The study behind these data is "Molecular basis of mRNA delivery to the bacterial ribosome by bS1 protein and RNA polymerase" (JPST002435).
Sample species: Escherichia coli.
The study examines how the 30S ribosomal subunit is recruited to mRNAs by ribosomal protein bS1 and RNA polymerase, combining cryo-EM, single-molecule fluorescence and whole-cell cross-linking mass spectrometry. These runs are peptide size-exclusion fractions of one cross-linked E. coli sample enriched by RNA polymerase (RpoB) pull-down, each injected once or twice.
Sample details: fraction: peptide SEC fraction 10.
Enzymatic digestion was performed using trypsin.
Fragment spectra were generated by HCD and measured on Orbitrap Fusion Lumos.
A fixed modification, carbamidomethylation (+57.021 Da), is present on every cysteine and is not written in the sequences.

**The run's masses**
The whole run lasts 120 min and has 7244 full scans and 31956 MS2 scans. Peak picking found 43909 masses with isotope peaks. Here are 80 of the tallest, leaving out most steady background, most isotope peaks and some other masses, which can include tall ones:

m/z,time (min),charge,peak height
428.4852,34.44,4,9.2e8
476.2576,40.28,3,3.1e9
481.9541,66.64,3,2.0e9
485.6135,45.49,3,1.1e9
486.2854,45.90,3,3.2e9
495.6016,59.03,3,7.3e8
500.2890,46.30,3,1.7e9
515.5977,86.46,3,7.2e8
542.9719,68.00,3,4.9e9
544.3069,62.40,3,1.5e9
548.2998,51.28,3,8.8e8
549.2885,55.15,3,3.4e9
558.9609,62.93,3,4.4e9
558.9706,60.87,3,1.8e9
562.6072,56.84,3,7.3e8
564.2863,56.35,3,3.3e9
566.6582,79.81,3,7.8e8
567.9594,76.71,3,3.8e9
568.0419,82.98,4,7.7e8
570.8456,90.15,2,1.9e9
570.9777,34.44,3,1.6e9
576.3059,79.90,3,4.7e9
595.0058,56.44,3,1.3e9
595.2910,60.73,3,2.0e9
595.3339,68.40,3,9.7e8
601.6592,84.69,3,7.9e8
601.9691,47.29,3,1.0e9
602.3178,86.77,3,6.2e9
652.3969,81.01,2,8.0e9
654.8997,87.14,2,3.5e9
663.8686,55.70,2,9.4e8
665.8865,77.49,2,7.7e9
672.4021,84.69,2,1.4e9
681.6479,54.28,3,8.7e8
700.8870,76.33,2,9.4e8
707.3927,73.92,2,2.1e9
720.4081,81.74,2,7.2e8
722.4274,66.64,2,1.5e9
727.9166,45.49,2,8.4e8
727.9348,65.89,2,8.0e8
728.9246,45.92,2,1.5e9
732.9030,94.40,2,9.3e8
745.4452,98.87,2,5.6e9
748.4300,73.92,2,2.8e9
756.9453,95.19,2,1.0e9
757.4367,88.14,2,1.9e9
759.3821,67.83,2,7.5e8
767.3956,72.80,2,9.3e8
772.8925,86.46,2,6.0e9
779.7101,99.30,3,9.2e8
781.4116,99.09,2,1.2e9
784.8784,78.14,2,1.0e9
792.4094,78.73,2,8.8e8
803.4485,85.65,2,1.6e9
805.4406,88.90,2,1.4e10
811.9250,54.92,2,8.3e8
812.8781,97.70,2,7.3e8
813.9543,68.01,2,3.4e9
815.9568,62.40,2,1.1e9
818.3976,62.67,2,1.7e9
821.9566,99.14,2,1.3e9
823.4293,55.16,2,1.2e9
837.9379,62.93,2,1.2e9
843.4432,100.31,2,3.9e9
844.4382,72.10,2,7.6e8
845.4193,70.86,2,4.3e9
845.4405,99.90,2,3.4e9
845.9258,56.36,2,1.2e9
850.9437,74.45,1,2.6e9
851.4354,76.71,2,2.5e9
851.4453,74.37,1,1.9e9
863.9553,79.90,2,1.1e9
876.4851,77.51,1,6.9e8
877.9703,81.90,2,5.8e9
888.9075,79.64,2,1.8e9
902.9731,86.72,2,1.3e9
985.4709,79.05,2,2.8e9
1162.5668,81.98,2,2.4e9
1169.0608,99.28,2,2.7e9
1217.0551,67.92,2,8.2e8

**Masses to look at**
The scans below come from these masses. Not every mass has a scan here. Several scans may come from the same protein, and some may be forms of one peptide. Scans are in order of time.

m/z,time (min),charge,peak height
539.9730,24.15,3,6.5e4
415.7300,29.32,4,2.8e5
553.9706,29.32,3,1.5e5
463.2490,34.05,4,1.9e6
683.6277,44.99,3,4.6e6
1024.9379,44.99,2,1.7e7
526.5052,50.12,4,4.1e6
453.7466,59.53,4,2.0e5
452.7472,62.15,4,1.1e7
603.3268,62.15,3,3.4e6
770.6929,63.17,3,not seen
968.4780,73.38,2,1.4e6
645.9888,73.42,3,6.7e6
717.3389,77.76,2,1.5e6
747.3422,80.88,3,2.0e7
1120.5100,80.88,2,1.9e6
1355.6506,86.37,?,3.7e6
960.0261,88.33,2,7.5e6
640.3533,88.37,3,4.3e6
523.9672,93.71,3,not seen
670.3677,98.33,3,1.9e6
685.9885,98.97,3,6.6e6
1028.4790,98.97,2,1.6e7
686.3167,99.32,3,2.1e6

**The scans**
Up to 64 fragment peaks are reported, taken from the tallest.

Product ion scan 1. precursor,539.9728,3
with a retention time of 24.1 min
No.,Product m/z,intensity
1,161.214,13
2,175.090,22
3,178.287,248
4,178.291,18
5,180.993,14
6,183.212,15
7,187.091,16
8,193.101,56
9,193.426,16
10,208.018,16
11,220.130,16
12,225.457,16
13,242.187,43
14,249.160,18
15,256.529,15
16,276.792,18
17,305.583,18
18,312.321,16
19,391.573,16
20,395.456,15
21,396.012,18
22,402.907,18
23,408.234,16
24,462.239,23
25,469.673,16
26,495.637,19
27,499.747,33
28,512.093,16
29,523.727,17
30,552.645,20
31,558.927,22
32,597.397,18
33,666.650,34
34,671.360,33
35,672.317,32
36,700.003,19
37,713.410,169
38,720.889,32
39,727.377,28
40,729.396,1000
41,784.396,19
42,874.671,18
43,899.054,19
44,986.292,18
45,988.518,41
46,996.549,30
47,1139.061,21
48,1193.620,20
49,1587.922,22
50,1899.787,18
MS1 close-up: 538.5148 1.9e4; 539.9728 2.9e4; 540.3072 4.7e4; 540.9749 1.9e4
Top hit: no peptide assigned

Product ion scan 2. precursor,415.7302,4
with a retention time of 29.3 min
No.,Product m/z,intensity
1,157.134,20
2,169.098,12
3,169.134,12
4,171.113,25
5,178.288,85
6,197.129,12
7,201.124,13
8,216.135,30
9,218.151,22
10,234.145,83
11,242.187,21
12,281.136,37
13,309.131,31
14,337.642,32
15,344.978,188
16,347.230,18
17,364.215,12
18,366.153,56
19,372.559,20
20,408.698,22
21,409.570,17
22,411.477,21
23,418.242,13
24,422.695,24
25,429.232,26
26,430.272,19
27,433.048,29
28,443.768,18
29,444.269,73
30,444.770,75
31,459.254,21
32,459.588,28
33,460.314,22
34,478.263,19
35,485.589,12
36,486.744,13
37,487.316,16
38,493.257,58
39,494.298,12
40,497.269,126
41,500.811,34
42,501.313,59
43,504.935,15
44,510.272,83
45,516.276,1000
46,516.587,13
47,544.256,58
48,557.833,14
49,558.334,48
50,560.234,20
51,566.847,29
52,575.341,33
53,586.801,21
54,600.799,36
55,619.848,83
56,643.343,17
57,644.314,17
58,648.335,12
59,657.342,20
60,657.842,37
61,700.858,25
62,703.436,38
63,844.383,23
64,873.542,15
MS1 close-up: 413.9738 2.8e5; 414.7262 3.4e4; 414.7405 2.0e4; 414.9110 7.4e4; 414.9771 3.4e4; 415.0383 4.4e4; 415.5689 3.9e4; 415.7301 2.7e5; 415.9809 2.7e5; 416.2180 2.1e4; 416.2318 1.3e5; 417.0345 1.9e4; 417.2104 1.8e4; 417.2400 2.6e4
Top hit: LGGGHGGHNGLKDIISK
Est. probability: 99%
Other possibilities: none close
From: Peptidyl-tRNA hydrolase (pth, P0A7D3)
Ions assigned: [(171.113, "b2"), (201.124, "internal IS"), (216.135, "y2-H2O"), (234.145, "y2"), (242.187, "internal LK"), (309.131, "internal GHN"), (347.230, "y3"), (366.153, "internal GGHN"), (411.477, "p-NH3 4+"), (422.695, "b10 2+"), (459.254, "y13 3+"), (459.588, "y13 3+ 13C"), (460.314, "y4"), (478.263, "y14 3+"), (494.298, "y9 2+"), (497.269, "y15 3+"), (516.276, "y16 3+"), (575.341, "y5"), (600.799, "b13 2+"), (619.848, "y12 2+"), (648.335, "b14-H2O 2+"), (657.342, "b14 2+"), (703.436, "y6"), (844.383, "b10"), (873.542, "y8")]

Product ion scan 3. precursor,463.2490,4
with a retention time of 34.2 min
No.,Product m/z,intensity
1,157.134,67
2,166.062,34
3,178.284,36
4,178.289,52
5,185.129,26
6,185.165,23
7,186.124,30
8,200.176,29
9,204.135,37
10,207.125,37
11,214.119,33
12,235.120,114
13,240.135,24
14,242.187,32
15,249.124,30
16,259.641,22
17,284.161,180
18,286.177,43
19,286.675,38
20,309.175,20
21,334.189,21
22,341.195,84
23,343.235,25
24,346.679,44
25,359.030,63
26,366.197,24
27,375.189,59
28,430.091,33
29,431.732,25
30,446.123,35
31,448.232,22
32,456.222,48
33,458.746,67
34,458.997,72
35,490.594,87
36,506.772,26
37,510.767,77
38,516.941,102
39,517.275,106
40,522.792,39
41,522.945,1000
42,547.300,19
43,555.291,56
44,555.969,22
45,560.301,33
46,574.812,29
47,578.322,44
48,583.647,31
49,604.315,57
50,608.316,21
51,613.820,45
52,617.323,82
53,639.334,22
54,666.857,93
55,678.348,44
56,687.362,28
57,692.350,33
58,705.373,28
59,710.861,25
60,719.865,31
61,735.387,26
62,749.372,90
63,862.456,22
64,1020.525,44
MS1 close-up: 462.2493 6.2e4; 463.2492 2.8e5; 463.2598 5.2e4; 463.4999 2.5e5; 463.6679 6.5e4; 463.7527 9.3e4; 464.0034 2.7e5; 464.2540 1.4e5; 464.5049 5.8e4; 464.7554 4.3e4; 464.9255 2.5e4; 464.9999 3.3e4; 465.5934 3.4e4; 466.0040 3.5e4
Top hit: no confident match

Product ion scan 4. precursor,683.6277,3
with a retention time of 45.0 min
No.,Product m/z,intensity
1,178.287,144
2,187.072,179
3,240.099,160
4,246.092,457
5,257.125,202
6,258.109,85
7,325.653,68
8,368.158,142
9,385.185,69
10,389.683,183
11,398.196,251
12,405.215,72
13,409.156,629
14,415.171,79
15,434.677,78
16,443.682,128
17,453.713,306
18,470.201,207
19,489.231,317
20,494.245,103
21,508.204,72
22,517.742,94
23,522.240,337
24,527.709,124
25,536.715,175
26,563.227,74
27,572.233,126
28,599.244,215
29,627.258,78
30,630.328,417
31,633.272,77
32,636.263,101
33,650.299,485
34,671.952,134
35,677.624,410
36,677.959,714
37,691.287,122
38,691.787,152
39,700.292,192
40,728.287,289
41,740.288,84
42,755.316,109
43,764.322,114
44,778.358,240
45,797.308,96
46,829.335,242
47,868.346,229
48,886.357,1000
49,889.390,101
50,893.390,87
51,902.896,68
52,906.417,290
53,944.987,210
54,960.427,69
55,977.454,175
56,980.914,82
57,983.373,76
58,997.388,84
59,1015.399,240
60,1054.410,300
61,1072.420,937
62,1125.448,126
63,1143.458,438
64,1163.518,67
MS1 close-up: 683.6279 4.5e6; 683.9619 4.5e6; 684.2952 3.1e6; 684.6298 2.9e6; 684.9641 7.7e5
Top hit: MNYLQQQAGEGTEEHQDA
Est. probability: 99%
Other possibilities: none close
From: Protein-export protein SecB (secB, P0AG88)
Ions assigned: [(187.072, "y2-H2O"), (240.099, "internal AGE-H2O"), (246.092, "b2"), (257.125, "internal QQ"), (258.109, "internal AGE"), (385.185, "internal QQQ"), (405.215, "internal YLQ"), (409.156, "b3"), (415.171, "y7 2+"), (434.677, "y8-H2O 2+"), (443.682, "y8 2+"), (470.201, "y4"), (494.245, "a4"), (508.204, "y9 2+"), (522.240, "b4"), (527.709, "y10-H2O 2+"), (536.715, "y10 2+"), (563.227, "y11-H2O 2+"), (572.233, "y11 2+"), (599.244, "y5"), (627.258, "y12-H2O 2+"), (633.272, "b5-NH3"), (636.263, "y12 2+"), (650.299, "b5"), (677.624, "p-H2O 3+"), (677.959, "p-NH3 3+"), (691.287, "y13-H2O 2+"), (691.787, "y13-H2O 2+ 13C"), (700.292, "y13 2+"), (728.287, "y6"), (755.316, "y14-H2O 2+"), (764.322, "y14 2+"), (778.358, "b6"), (829.335, "y7"), (868.346, "y8-H2O"), (886.357, "y8"), (889.390, "b7-NH3"), (893.390, "y16-H2O 2+"), (906.417, "b7"), (960.427, "b8-NH3"), (977.454, "b8"), (997.388, "y9-H2O"), (1015.399, "y9"), (1054.410, "y10-H2O"), (1072.420, "y10"), (1125.448, "y11-H2O"), (1143.458, "y11"), (1163.518, "b10")]

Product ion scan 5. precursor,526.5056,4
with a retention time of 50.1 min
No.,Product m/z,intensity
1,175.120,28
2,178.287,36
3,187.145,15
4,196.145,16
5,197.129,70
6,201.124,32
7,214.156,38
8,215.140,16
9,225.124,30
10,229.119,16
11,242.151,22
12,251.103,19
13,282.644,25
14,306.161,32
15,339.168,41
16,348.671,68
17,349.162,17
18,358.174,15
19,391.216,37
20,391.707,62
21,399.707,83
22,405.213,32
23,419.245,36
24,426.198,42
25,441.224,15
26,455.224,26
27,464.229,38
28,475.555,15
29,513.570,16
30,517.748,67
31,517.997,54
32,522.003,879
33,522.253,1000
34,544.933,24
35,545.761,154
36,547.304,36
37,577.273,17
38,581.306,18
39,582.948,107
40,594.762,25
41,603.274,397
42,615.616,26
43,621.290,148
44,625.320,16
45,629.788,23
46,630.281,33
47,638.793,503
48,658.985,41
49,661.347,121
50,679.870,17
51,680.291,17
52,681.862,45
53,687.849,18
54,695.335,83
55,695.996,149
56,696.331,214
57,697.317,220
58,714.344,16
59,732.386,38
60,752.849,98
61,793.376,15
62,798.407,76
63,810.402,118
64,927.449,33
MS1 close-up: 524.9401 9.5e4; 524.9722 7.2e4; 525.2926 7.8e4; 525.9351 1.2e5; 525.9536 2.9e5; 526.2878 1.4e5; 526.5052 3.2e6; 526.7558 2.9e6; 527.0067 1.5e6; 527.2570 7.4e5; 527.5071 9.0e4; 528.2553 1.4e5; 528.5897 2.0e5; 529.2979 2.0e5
Top hit: QLDNKDIADYEHNQLMR
Est. probability: 99%
Other possibilities: none close
From: Phosphoenolpyruvate carboxylase (ppc, Q8X743)
Ions assigned: [(175.120, "y1"), (201.124, "internal LD-CO"), (214.156, "a2"), (225.124, "b2-NH3"), (229.119, "internal LD"), (242.151, "b2"), (306.161, "y2"), (339.168, "b3-H2O"), (348.671, "b6-H2O 2+"), (349.162, "b6-NH3 2+"), (358.174, "internal DNK"), (399.707, "y6 2+"), (405.213, "b7-H2O 2+"), (419.245, "y3"), (426.198, "y10 3+"), (441.224, "b8-NH3 2+"), (455.224, "y7-H2O 2+"), (464.229, "y7 2+"), (522.003, "p-H2O 4+"), (522.253, "p-NH3 4+"), (544.933, "y13 3+"), (545.761, "y8 2+"), (547.304, "y4"), (581.306, "b5-H2O"), (582.948, "y14 3+"), (594.762, "y9-NH3 2+"), (603.274, "y9 2+"), (621.290, "y15 3+"), (629.788, "y10-H2O 2+"), (630.281, "y10-NH3 2+"), (638.793, "y10 2+"), (658.985, "y16 3+"), (661.347, "y5"), (695.335, "y11 2+"), (696.331, "b6-H2O"), (697.317, "b6-NH3"), (714.344, "b6"), (752.849, "y12 2+"), (798.407, "y6"), (810.402, "b7-NH3"), (927.449, "y7")]

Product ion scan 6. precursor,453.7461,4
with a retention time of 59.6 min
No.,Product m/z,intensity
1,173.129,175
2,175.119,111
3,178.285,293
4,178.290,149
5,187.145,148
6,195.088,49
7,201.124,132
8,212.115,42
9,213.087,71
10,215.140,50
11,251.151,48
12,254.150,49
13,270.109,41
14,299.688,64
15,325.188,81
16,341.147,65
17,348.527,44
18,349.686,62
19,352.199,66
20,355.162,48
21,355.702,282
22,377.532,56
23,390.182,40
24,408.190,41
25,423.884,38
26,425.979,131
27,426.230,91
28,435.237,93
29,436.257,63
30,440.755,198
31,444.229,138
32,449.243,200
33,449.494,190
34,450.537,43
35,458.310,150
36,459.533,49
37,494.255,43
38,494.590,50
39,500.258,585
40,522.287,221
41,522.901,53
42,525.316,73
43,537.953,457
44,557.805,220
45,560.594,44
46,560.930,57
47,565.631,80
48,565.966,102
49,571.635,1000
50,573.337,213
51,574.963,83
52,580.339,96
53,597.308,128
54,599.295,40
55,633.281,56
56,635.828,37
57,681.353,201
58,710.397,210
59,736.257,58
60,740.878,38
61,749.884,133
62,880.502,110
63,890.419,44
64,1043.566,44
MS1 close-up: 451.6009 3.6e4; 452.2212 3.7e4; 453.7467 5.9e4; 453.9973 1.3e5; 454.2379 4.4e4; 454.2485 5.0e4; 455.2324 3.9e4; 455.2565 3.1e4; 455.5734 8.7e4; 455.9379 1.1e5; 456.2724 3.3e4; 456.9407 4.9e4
Top hit: VTIHGW[+3.9949]AYGIHDGLLR
Est. probability: 90%
Other possibilities: none close
From: Carbonic anhydrase 2 (can, P61517)
Ions assigned: [(173.129, "a2"), (175.119, "y1"), (187.145, "internal TI-CO"), (195.088, "internal HG"), (201.124, "b2"), (215.140, "internal TI"), (251.151, "internal IH"), (348.527, "y9 3+"), (349.686, "b6 2+"), (352.199, "internal TIH"), (355.702, "y6 2+"), (440.755, "y8 2+"), (449.243, "p-H2O 4+"), (449.494, "p-H2O 4+ 13C"), (458.310, "y4"), (500.258, "y13 3+"), (522.287, "y9 2+"), (537.953, "y14 3+"), (557.805, "y10 2+"), (571.635, "y15 3+"), (573.337, "y5"), (681.353, "y12 2+"), (710.397, "y6"), (740.878, "y13-H2O 2+"), (749.884, "y13 2+"), (880.502, "y8"), (1043.566, "y9")]

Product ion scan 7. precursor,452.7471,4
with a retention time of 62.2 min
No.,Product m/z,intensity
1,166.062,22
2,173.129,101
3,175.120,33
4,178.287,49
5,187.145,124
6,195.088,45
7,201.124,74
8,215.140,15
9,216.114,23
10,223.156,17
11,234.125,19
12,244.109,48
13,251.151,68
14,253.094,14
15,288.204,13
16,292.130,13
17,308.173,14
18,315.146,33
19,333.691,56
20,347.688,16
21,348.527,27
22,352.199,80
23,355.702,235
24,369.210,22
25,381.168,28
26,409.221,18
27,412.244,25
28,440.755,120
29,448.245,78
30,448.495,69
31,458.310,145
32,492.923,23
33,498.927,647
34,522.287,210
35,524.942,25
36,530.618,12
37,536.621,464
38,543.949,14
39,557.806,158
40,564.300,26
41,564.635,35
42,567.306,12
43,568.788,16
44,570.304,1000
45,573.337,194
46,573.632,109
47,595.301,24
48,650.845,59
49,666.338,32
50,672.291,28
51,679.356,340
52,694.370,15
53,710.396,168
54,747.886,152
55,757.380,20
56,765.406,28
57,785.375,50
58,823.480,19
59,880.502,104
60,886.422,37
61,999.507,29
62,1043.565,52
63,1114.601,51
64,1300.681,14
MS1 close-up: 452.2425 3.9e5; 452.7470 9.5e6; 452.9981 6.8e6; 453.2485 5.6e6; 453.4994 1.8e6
Relative to scan 6, this peptide measures about 4.00 Da lighter. Recurring here: scan 6's y6, y6 2+, y8, y8 2+, y9, y9 2+, y9 3+ and y10 2+. Moved by the same mass, divided by the ion's charge: that scan's b6 2+ to 347.688, y12 2+ to 679.356, y13 2+ to 747.886, y13 3+ to 498.927, y14 3+ to 536.621.
Top hit: VTIHGWAYGIHDGLLR
Est. probability: 99%
Other possibilities: none close
From: Carbonic anhydrase 2 (can, P61517)
Ions assigned: [(173.129, "a2"), (175.120, "y1"), (187.145, "internal TI-CO"), (195.088, "internal HG"), (201.124, "b2"), (215.140, "internal TI"), (216.114, "internal GW-CO"), (223.156, "internal IH-CO"), (244.109, "internal GW"), (251.151, "internal IH"), (253.094, "internal HD"), (288.204, "y2"), (292.130, "internal AYG"), (308.173, "internal IHG"), (315.146, "internal GWA"), (347.688, "b6 2+"), (348.527, "y9 3+"), (352.199, "internal TIH"), (355.702, "y6 2+"), (381.168, "internal HGW"), (409.221, "internal TIHG"), (412.244, "y7 2+"), (440.755, "y8 2+"), (448.245, "p-H2O 4+"), (448.495, "p-H2O 4+ 13C"), (458.310, "y4"), (498.927, "y13 3+"), (522.287, "y9 2+"), (536.621, "y14 3+"), (557.806, "y10 2+"), (570.304, "y15 3+"), (573.337, "y5"), (650.845, "y11 2+"), (679.356, "y12 2+"), (694.370, "b6"), (710.396, "y6"), (747.886, "y13 2+"), (765.406, "b7"), (823.480, "y7"), (880.502, "y8"), (1043.565, "y9"), (1114.601, "y10"), (1300.681, "y11")]

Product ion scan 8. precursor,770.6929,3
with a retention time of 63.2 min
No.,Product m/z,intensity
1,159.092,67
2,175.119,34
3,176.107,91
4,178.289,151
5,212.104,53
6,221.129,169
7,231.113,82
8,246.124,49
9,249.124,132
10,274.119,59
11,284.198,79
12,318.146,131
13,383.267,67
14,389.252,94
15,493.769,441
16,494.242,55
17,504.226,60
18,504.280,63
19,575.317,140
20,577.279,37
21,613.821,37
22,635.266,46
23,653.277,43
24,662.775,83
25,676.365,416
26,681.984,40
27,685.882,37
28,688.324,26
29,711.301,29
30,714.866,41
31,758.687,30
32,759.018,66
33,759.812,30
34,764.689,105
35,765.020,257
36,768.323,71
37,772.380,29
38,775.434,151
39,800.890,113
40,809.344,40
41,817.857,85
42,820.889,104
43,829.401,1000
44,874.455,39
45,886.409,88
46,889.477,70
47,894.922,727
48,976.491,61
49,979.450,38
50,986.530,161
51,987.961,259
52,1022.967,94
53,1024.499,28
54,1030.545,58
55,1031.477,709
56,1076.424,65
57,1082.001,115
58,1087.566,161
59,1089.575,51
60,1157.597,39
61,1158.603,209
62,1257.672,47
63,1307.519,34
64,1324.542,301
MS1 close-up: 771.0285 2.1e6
Top hit: FTSWMGGDRDGNPNVTADITR
Est. probability: 99%
Other possibilities: none close
From: Phosphoenolpyruvate carboxylase (ppc, Q8X743)
Ions assigned: [(159.092, "W immonium"), (175.119, "y1"), (212.104, "internal NP"), (221.129, "a2"), (231.113, "b2-H2O"), (246.124, "internal SW-CO"), (249.124, "b2"), (274.119, "internal SW"), (318.146, "b3-H2O"), (389.252, "y3"), (493.769, "y9 2+"), (504.226, "b4-H2O"), (504.280, "y4"), (575.317, "y5"), (635.266, "b5-H2O"), (653.277, "b5"), (662.775, "b12 2+"), (676.365, "y6"), (711.301, "b13 2+"), (714.866, "y13 2+"), (759.812, "b14-NH3 2+"), (764.689, "p-H2O 3+"), (765.020, "p-NH3 3+"), (768.323, "b14 2+"), (772.380, "y14 2+"), (775.434, "y7"), (800.890, "y15 2+"), (809.344, "b15-NH3 2+"), (817.857, "b15 2+"), (820.889, "y16-NH3 2+"), (829.401, "y16 2+"), (886.409, "y17-NH3 2+"), (889.477, "y8"), (894.922, "y17 2+"), (979.450, "y18-NH3 2+"), (986.530, "y9"), (987.961, "y18 2+"), (1022.967, "y19-NH3 2+"), (1031.477, "y19 2+"), (1082.001, "y20 2+"), (1157.597, "y11"), (1307.519, "b12-NH3"), (1324.542, "b12")]

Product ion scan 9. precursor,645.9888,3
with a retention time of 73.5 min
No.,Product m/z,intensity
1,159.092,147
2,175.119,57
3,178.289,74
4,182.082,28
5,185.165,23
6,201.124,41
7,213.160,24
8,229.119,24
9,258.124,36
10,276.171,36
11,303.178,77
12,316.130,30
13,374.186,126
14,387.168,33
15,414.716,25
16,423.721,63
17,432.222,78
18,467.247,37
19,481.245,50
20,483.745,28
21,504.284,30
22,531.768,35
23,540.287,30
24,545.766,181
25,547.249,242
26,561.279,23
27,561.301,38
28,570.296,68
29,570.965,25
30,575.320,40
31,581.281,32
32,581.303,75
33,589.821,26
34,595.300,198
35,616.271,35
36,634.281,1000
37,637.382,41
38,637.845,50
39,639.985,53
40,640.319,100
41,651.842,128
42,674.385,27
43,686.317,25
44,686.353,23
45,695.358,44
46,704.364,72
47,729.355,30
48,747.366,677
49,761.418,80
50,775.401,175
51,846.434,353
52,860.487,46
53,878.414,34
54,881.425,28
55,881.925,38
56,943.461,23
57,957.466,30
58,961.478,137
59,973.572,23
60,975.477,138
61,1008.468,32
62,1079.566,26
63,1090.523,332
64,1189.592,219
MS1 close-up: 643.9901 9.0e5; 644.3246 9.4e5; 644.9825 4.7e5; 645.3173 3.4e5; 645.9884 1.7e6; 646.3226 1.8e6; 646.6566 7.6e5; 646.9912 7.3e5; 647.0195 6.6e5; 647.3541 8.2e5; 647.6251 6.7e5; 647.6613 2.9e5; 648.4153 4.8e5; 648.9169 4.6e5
Top hit: FKEVAEAWEVLSDEQR
Est. probability: 99%
Other possibilities: none close
From: Curved DNA-binding protein (cbpA, Q7AFV7)
Ions assigned: [(159.092, "W immonium"), (175.119, "y1"), (185.165, "internal VL-CO"), (201.124, "internal LS"), (213.160, "internal VL"), (229.119, "internal EV"), (258.124, "internal AW"), (276.171, "b2"), (303.178, "y2"), (316.130, "internal WE"), (374.186, "y6 2+"), (387.168, "internal EAW"), (414.716, "y7-H2O 2+"), (423.721, "y7 2+"), (432.222, "y3"), (481.245, "b8 2+"), (504.284, "b4"), (545.766, "b9 2+"), (547.249, "y4"), (575.320, "b5"), (581.281, "y9 2+"), (595.300, "b10 2+"), (616.271, "y5-H2O"), (634.281, "y5"), (639.985, "p-H2O 3+"), (640.319, "p-NH3 3+"), (651.842, "b11 2+"), (686.353, "b6-H2O"), (695.358, "b12 2+"), (704.364, "b6"), (729.355, "y6-H2O"), (747.366, "y6"), (775.401, "b7"), (846.434, "y7"), (881.425, "b15 2+"), (881.925, "b15 2+ 13C"), (957.466, "y8-H2O"), (961.478, "b8"), (975.477, "y8"), (1090.523, "b9"), (1189.592, "b10")]

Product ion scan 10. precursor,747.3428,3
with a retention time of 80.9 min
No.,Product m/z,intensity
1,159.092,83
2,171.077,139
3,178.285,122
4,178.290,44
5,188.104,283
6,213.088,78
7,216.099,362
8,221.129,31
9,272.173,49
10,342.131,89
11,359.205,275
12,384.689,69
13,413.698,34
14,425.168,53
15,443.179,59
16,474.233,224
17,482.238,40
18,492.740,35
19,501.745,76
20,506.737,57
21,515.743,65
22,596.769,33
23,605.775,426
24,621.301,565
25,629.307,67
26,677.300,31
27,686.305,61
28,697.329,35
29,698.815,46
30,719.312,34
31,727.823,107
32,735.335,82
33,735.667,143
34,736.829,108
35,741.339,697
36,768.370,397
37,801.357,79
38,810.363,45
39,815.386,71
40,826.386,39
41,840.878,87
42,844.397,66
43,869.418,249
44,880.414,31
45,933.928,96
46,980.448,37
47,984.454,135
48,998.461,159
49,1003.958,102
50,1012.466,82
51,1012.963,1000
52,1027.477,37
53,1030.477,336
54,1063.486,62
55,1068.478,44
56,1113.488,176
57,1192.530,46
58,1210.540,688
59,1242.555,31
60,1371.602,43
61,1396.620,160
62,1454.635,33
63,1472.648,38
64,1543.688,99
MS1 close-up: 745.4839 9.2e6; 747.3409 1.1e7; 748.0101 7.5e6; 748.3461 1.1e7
Top hit: NTGTSVHFWPDETFFDSPR
Est. probability: 99%
Other possibilities: none close
From: DNA topoisomerase 4 subunit B (parE, P20083)
Ions assigned: [(159.092, "W immonium"), (188.104, "a2"), (213.088, "internal PD"), (216.099, "b2"), (272.173, "y2"), (342.131, "internal PDE"), (359.205, "y3"), (384.689, "y6 2+"), (413.698, "b8-H2O 2+"), (443.179, "internal PDET"), (474.233, "y4"), (506.737, "b9-H2O 2+"), (515.743, "b9 2+"), (596.769, "y10-H2O 2+"), (605.775, "y10 2+"), (621.301, "y5"), (677.300, "b12-H2O 2+"), (686.305, "b12 2+"), (697.329, "b7"), (698.815, "y11 2+"), (727.823, "b13-H2O 2+"), (736.829, "b13 2+"), (741.339, "p-H2O 3+"), (768.370, "y6"), (801.357, "b14-H2O 2+"), (810.363, "b14 2+"), (826.386, "b8-H2O"), (840.878, "y13 2+"), (844.397, "b8"), (869.418, "y7"), (933.928, "y15 2+"), (980.448, "y8-H2O"), (984.454, "y16 2+"), (998.461, "y8"), (1003.958, "y17-H2O 2+"), (1012.466, "b9-H2O"), (1012.963, "y17 2+"), (1030.477, "b9"), (1063.486, "y18 2+"), (1113.488, "y9"), (1192.530, "y10-H2O"), (1210.540, "y10"), (1242.555, "b11"), (1371.602, "b12"), (1396.620, "y11"), (1454.635, "b13-H2O"), (1472.648, "b13"), (1543.688, "y12")]

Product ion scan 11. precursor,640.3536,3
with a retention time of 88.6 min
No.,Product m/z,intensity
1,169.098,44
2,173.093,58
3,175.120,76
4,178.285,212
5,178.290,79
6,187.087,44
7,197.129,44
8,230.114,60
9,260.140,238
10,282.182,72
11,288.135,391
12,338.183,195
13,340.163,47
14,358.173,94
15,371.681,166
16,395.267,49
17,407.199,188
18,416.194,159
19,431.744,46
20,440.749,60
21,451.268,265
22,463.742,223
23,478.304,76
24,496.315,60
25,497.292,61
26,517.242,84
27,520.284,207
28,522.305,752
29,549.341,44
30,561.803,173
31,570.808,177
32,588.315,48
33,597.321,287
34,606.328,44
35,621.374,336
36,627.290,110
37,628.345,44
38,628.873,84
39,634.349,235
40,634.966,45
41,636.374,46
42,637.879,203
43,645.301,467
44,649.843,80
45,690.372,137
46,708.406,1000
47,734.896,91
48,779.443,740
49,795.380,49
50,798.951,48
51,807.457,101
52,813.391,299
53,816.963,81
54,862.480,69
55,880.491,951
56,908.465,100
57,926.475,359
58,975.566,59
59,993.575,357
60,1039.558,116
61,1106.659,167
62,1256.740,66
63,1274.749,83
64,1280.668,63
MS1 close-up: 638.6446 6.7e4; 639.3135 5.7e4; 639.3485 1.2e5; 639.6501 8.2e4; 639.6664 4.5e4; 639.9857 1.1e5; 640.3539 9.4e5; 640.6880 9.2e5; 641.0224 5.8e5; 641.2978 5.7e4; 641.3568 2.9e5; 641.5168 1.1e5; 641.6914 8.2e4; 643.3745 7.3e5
Top hit: TWQTQPALLTASVALYR
Est. probability: 99%
Other possibilities: none close
From: Malonyl CoA-acyl carrier protein transacylase (fabD, Q8X8I7)
Ions assigned: [(169.098, "internal PA"), (173.093, "internal TA"), (175.120, "y1"), (230.114, "internal QT"), (260.140, "a2"), (282.182, "internal PAL"), (288.135, "b2"), (338.183, "y2"), (340.163, "internal QTQ-H2O"), (358.173, "internal QTQ"), (395.267, "internal PALL"), (416.194, "b3"), (431.744, "y8-H2O 2+"), (440.749, "y8 2+"), (451.268, "y3"), (496.315, "internal PALLT"), (497.292, "y9 2+"), (517.242, "b4"), (522.305, "y4"), (621.374, "y5"), (627.290, "b5-H2O"), (628.873, "y12-H2O 2+"), (634.349, "p-H2O 3+"), (637.879, "y12 2+"), (645.301, "b5"), (708.406, "y6"), (779.443, "y7"), (795.380, "b7-H2O"), (807.457, "y15-H2O 2+"), (813.391, "b7"), (862.480, "y8-H2O"), (880.491, "y8"), (908.465, "b8-H2O"), (926.475, "b8"), (975.566, "y9-H2O"), (993.575, "y9"), (1039.558, "b9"), (1106.659, "y10"), (1256.740, "y12-H2O"), (1274.749, "y12"), (1280.668, "b12-H2O")]

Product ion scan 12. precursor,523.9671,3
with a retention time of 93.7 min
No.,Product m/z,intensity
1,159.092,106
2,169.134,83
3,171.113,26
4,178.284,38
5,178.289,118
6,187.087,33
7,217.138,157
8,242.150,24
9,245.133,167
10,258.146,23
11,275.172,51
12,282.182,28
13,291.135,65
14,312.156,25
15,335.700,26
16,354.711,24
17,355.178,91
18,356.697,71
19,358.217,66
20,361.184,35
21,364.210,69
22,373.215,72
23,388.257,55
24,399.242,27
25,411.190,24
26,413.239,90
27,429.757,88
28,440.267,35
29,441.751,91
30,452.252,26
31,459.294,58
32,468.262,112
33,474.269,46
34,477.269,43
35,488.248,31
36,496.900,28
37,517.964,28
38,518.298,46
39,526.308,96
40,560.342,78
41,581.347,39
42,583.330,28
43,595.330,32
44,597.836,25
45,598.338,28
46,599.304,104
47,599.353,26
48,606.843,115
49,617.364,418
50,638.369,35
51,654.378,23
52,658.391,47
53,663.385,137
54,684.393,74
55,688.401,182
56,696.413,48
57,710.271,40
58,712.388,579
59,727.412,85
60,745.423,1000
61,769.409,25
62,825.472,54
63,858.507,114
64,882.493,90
Top hit: LMLPAWLGAGTALQK
Est. probability: 99%
Other possibilities: none close
From: Phosphoenolpyruvate carboxylase (ppc, Q8X743)
Ions assigned: [(159.092, "W immonium"), (171.113, "internal LG"), (217.138, "a2"), (242.150, "internal LQ"), (245.133, "b2"), (258.146, "y2-NH3"), (275.172, "y2"), (282.182, "internal LPA"), (335.700, "y7-H2O 2+"), (355.178, "internal PAW"), (358.217, "b3"), (364.210, "y8-H2O 2+"), (373.215, "y8 2+"), (388.257, "y3"), (429.757, "y9 2+"), (459.294, "y4"), (468.262, "internal LPAW"), (517.964, "p-H2O 3+"), (518.298, "p-H2O 3+ 13C"), (526.308, "b5"), (560.342, "y5"), (597.836, "y12-H2O 2+"), (598.338, "y12-H2O 2+ 13C"), (599.353, "y6-H2O"), (606.843, "y12 2+"), (617.364, "y6"), (654.378, "y13-H2O 2+"), (663.385, "y13 2+"), (684.393, "a6"), (688.401, "y7"), (712.388, "b6"), (727.412, "y8-H2O"), (745.423, "y8"), (825.472, "b7"), (858.507, "y9"), (882.493, "b8")]

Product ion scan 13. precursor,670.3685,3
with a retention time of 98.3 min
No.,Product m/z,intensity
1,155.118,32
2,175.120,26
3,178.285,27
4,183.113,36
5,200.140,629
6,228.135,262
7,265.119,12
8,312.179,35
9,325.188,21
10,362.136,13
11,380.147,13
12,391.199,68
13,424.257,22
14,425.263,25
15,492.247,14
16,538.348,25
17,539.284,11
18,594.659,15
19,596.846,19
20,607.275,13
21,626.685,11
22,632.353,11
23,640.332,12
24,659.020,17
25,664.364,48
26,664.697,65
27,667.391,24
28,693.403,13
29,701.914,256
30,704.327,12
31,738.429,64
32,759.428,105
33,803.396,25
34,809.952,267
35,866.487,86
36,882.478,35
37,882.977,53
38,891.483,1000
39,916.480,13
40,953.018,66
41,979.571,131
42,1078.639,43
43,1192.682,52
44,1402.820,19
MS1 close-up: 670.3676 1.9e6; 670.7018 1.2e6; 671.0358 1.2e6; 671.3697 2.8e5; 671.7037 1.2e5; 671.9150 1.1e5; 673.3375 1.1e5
Top hit: NIYTDPLNVLQAELLHR
Est. probability: 99%
Other possibilities: none close
From: Phosphoenolpyruvate carboxylase (ppc, Q8X743)
Ions assigned: [(175.120, "y1"), (200.140, "a2"), (228.135, "b2"), (265.119, "internal YT"), (312.179, "y2"), (325.188, "internal PLN"), (362.136, "internal YTD-H2O"), (380.147, "internal YTD"), (391.199, "b3"), (424.257, "internal PLNV"), (425.263, "y3"), (492.247, "b4"), (538.348, "y4"), (594.659, "y15 3+"), (596.846, "y10 2+"), (607.275, "b5"), (632.353, "y16 3+"), (664.364, "p-H2O 3+"), (664.697, "p-NH3 3+"), (667.391, "y5"), (693.403, "y12-NH3 2+"), (701.914, "y12 2+"), (704.327, "b6"), (738.429, "y6"), (759.428, "y13 2+"), (809.952, "y14 2+"), (866.487, "y7"), (882.478, "y15-H2O 2+"), (882.977, "y15-NH3 2+"), (891.483, "y15 2+"), (979.571, "y8"), (1078.639, "y9"), (1192.682, "y10"), (1402.820, "y12")]

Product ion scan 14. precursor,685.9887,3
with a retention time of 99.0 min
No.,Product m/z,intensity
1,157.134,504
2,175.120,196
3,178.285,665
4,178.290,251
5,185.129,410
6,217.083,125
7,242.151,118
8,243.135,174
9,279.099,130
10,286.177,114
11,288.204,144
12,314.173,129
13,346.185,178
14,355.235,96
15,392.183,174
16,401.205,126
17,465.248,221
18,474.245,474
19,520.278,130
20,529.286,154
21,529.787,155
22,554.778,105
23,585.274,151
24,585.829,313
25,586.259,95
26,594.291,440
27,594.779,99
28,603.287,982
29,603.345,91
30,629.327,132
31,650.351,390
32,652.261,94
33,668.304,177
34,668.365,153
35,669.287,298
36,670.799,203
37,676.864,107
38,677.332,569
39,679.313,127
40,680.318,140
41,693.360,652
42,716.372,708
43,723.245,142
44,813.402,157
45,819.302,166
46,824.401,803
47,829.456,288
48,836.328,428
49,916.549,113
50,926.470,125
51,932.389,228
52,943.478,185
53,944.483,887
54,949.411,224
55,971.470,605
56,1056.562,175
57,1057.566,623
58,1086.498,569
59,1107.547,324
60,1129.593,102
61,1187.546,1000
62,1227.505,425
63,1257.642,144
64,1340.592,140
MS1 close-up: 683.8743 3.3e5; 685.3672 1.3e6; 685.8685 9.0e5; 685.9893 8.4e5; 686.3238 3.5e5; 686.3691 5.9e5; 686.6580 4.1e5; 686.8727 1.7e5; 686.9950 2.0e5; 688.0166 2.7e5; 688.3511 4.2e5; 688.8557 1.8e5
Top hit: CFEDNGLLYDLLEQNGR
Est. probability: 99%
Other possibilities: none close
From: Regulator of ribonuclease activity A (rraA, P0A8R2)
Ions assigned: [(175.120, "y1"), (346.185, "y3"), (392.183, "internal LYD"), (474.245, "y4"), (585.274, "y5-H2O"), (586.259, "y5-NH3"), (603.287, "y5"), (680.318, "p-NH3 3+"), (716.372, "y6"), (723.245, "b6"), (819.302, "b7-NH3"), (829.456, "y7"), (836.328, "b7"), (926.470, "y8-H2O"), (932.389, "b8-NH3"), (944.483, "y8"), (949.411, "b8"), (1107.547, "y9"), (1227.505, "b10"), (1340.592, "b11")]

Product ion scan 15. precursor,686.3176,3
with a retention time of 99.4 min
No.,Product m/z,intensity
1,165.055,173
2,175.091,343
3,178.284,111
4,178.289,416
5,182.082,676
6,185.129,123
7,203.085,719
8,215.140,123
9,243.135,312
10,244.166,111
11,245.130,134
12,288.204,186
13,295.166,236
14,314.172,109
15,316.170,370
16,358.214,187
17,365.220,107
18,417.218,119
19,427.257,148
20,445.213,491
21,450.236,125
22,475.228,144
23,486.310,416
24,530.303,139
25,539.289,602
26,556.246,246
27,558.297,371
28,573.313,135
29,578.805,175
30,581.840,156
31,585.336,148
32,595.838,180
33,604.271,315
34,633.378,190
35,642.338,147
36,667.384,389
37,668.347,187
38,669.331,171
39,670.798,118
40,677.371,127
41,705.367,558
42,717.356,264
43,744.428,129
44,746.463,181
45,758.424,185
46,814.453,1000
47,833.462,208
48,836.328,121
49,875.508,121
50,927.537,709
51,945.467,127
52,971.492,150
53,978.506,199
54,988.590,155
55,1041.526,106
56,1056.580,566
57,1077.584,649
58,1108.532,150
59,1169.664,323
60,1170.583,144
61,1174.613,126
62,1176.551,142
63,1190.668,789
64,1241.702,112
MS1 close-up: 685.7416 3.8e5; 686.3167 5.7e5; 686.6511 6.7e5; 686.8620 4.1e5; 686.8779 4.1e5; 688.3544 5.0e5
Against scan 14, this peptide measures about 0.99 Da heavier. Recurring here: that scan's b7. Shifted by that mass: scan 14's y4 to 475.228, y5 to 604.271, y6 to 717.356, y8 to 945.467, y9 to 1108.532.
Top hit: CFEDNGLLYDLLEQN[+0.9840]GR
Est. probability: 70%
Other possibilities: CFEDNGLLYDLLEQ[+0.9840]NGR - 15%; other - 15%
Too few site-determining ions to place the modification firmly.
From: Regulator of ribonuclease activity A (rraA, P0A8R2)
Ions assigned for the leading candidate: [(475.228, "y4"), (604.271, "y5"), (717.356, "y6"), (836.328, "b7"), (945.467, "y8"), (1108.532, "y9")]

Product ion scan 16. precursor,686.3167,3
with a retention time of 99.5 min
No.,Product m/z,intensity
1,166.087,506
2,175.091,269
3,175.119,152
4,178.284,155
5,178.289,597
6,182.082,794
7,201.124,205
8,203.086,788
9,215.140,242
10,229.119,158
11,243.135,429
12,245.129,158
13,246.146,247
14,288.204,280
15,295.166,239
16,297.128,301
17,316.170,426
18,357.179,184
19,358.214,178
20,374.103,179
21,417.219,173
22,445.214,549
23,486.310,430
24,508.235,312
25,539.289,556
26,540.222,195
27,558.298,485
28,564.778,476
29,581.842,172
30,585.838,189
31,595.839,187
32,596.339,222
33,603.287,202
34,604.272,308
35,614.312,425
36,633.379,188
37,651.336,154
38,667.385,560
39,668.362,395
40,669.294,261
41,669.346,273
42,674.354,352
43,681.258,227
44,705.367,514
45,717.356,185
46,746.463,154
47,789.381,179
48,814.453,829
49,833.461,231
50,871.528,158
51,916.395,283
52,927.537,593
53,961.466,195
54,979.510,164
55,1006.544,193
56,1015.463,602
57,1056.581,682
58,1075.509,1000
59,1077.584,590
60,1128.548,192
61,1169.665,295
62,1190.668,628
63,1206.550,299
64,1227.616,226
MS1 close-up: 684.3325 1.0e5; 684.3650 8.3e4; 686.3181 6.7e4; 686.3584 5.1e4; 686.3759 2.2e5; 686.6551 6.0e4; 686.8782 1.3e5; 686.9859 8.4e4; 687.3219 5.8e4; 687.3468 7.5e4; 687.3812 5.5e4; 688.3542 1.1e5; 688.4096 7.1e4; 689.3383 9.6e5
Top hit: CFEDNGLLYDLLEQN[+0.9840]GR
Est. probability: 35%
Other possibilities: CFEDNGLLYDLLEQ[+0.9840]NGR - 5%; other - 60%
Too few site-determining ions to place the modification firmly.
From: Regulator of ribonuclease activity A (rraA, P0A8R2), if the peptide is right
Ions assigned for the leading candidate: [(175.119, "y1"), (604.272, "y5"), (717.356, "y6")]

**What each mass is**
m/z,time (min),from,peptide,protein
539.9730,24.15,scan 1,unknown,-
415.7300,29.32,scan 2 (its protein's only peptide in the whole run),LGGGHGGHNGLKDIISK,pth (rests on one peptide)
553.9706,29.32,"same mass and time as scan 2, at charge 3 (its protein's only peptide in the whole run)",LGGGHGGHNGLKDIISK,pth (rests on one peptide)
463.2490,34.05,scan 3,unknown,-
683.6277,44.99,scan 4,MNYLQQQAGEGTEEHQDA,secB
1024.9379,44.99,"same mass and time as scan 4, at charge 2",MNYLQQQAGEGTEEHQDA,secB
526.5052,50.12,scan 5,QLDNKDIADYEHNQLMR,ppc
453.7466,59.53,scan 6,VTIHGW[+3.9949]AYGIHDGLLR,can
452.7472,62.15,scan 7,VTIHGWAYGIHDGLLR,can
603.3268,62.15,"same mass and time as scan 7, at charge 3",VTIHGWAYGIHDGLLR,can
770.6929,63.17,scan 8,FTSWMGGDRDGNPNVTADITR,ppc
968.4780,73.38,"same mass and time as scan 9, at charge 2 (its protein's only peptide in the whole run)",FKEVAEAWEVLSDEQR,cbpA (rests on one peptide)
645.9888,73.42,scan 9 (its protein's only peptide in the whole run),FKEVAEAWEVLSDEQR,cbpA (rests on one peptide)
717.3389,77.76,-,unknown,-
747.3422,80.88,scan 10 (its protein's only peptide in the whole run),NTGTSVHFWPDETFFDSPR,parE (rests on one peptide)
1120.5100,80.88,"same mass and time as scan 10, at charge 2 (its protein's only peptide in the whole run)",NTGTSVHFWPDETFFDSPR,parE (rests on one peptide)
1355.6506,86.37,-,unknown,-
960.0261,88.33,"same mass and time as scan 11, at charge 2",TWQTQPALLTASVALYR,fabD
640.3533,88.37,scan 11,TWQTQPALLTASVALYR,fabD
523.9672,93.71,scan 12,LMLPAWLGAGTALQK,ppc
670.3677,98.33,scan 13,NIYTDPLNVLQAELLHR,ppc
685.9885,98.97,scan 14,CFEDNGLLYDLLEQNGR,rraA
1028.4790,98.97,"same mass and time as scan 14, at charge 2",CFEDNGLLYDLLEQNGR,rraA
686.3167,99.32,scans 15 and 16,CFEDNGLLYDLLEQN[+0.9840]GR (site uncertain),rraA

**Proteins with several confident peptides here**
- Scans 5, 8, 12 and 13: 4 peptides of Phosphoenolpyruvate carboxylase (ppc, Q8X743). These scans cover residues 160-176, 245-265, 726-740 and 833-849 of its 883 residues.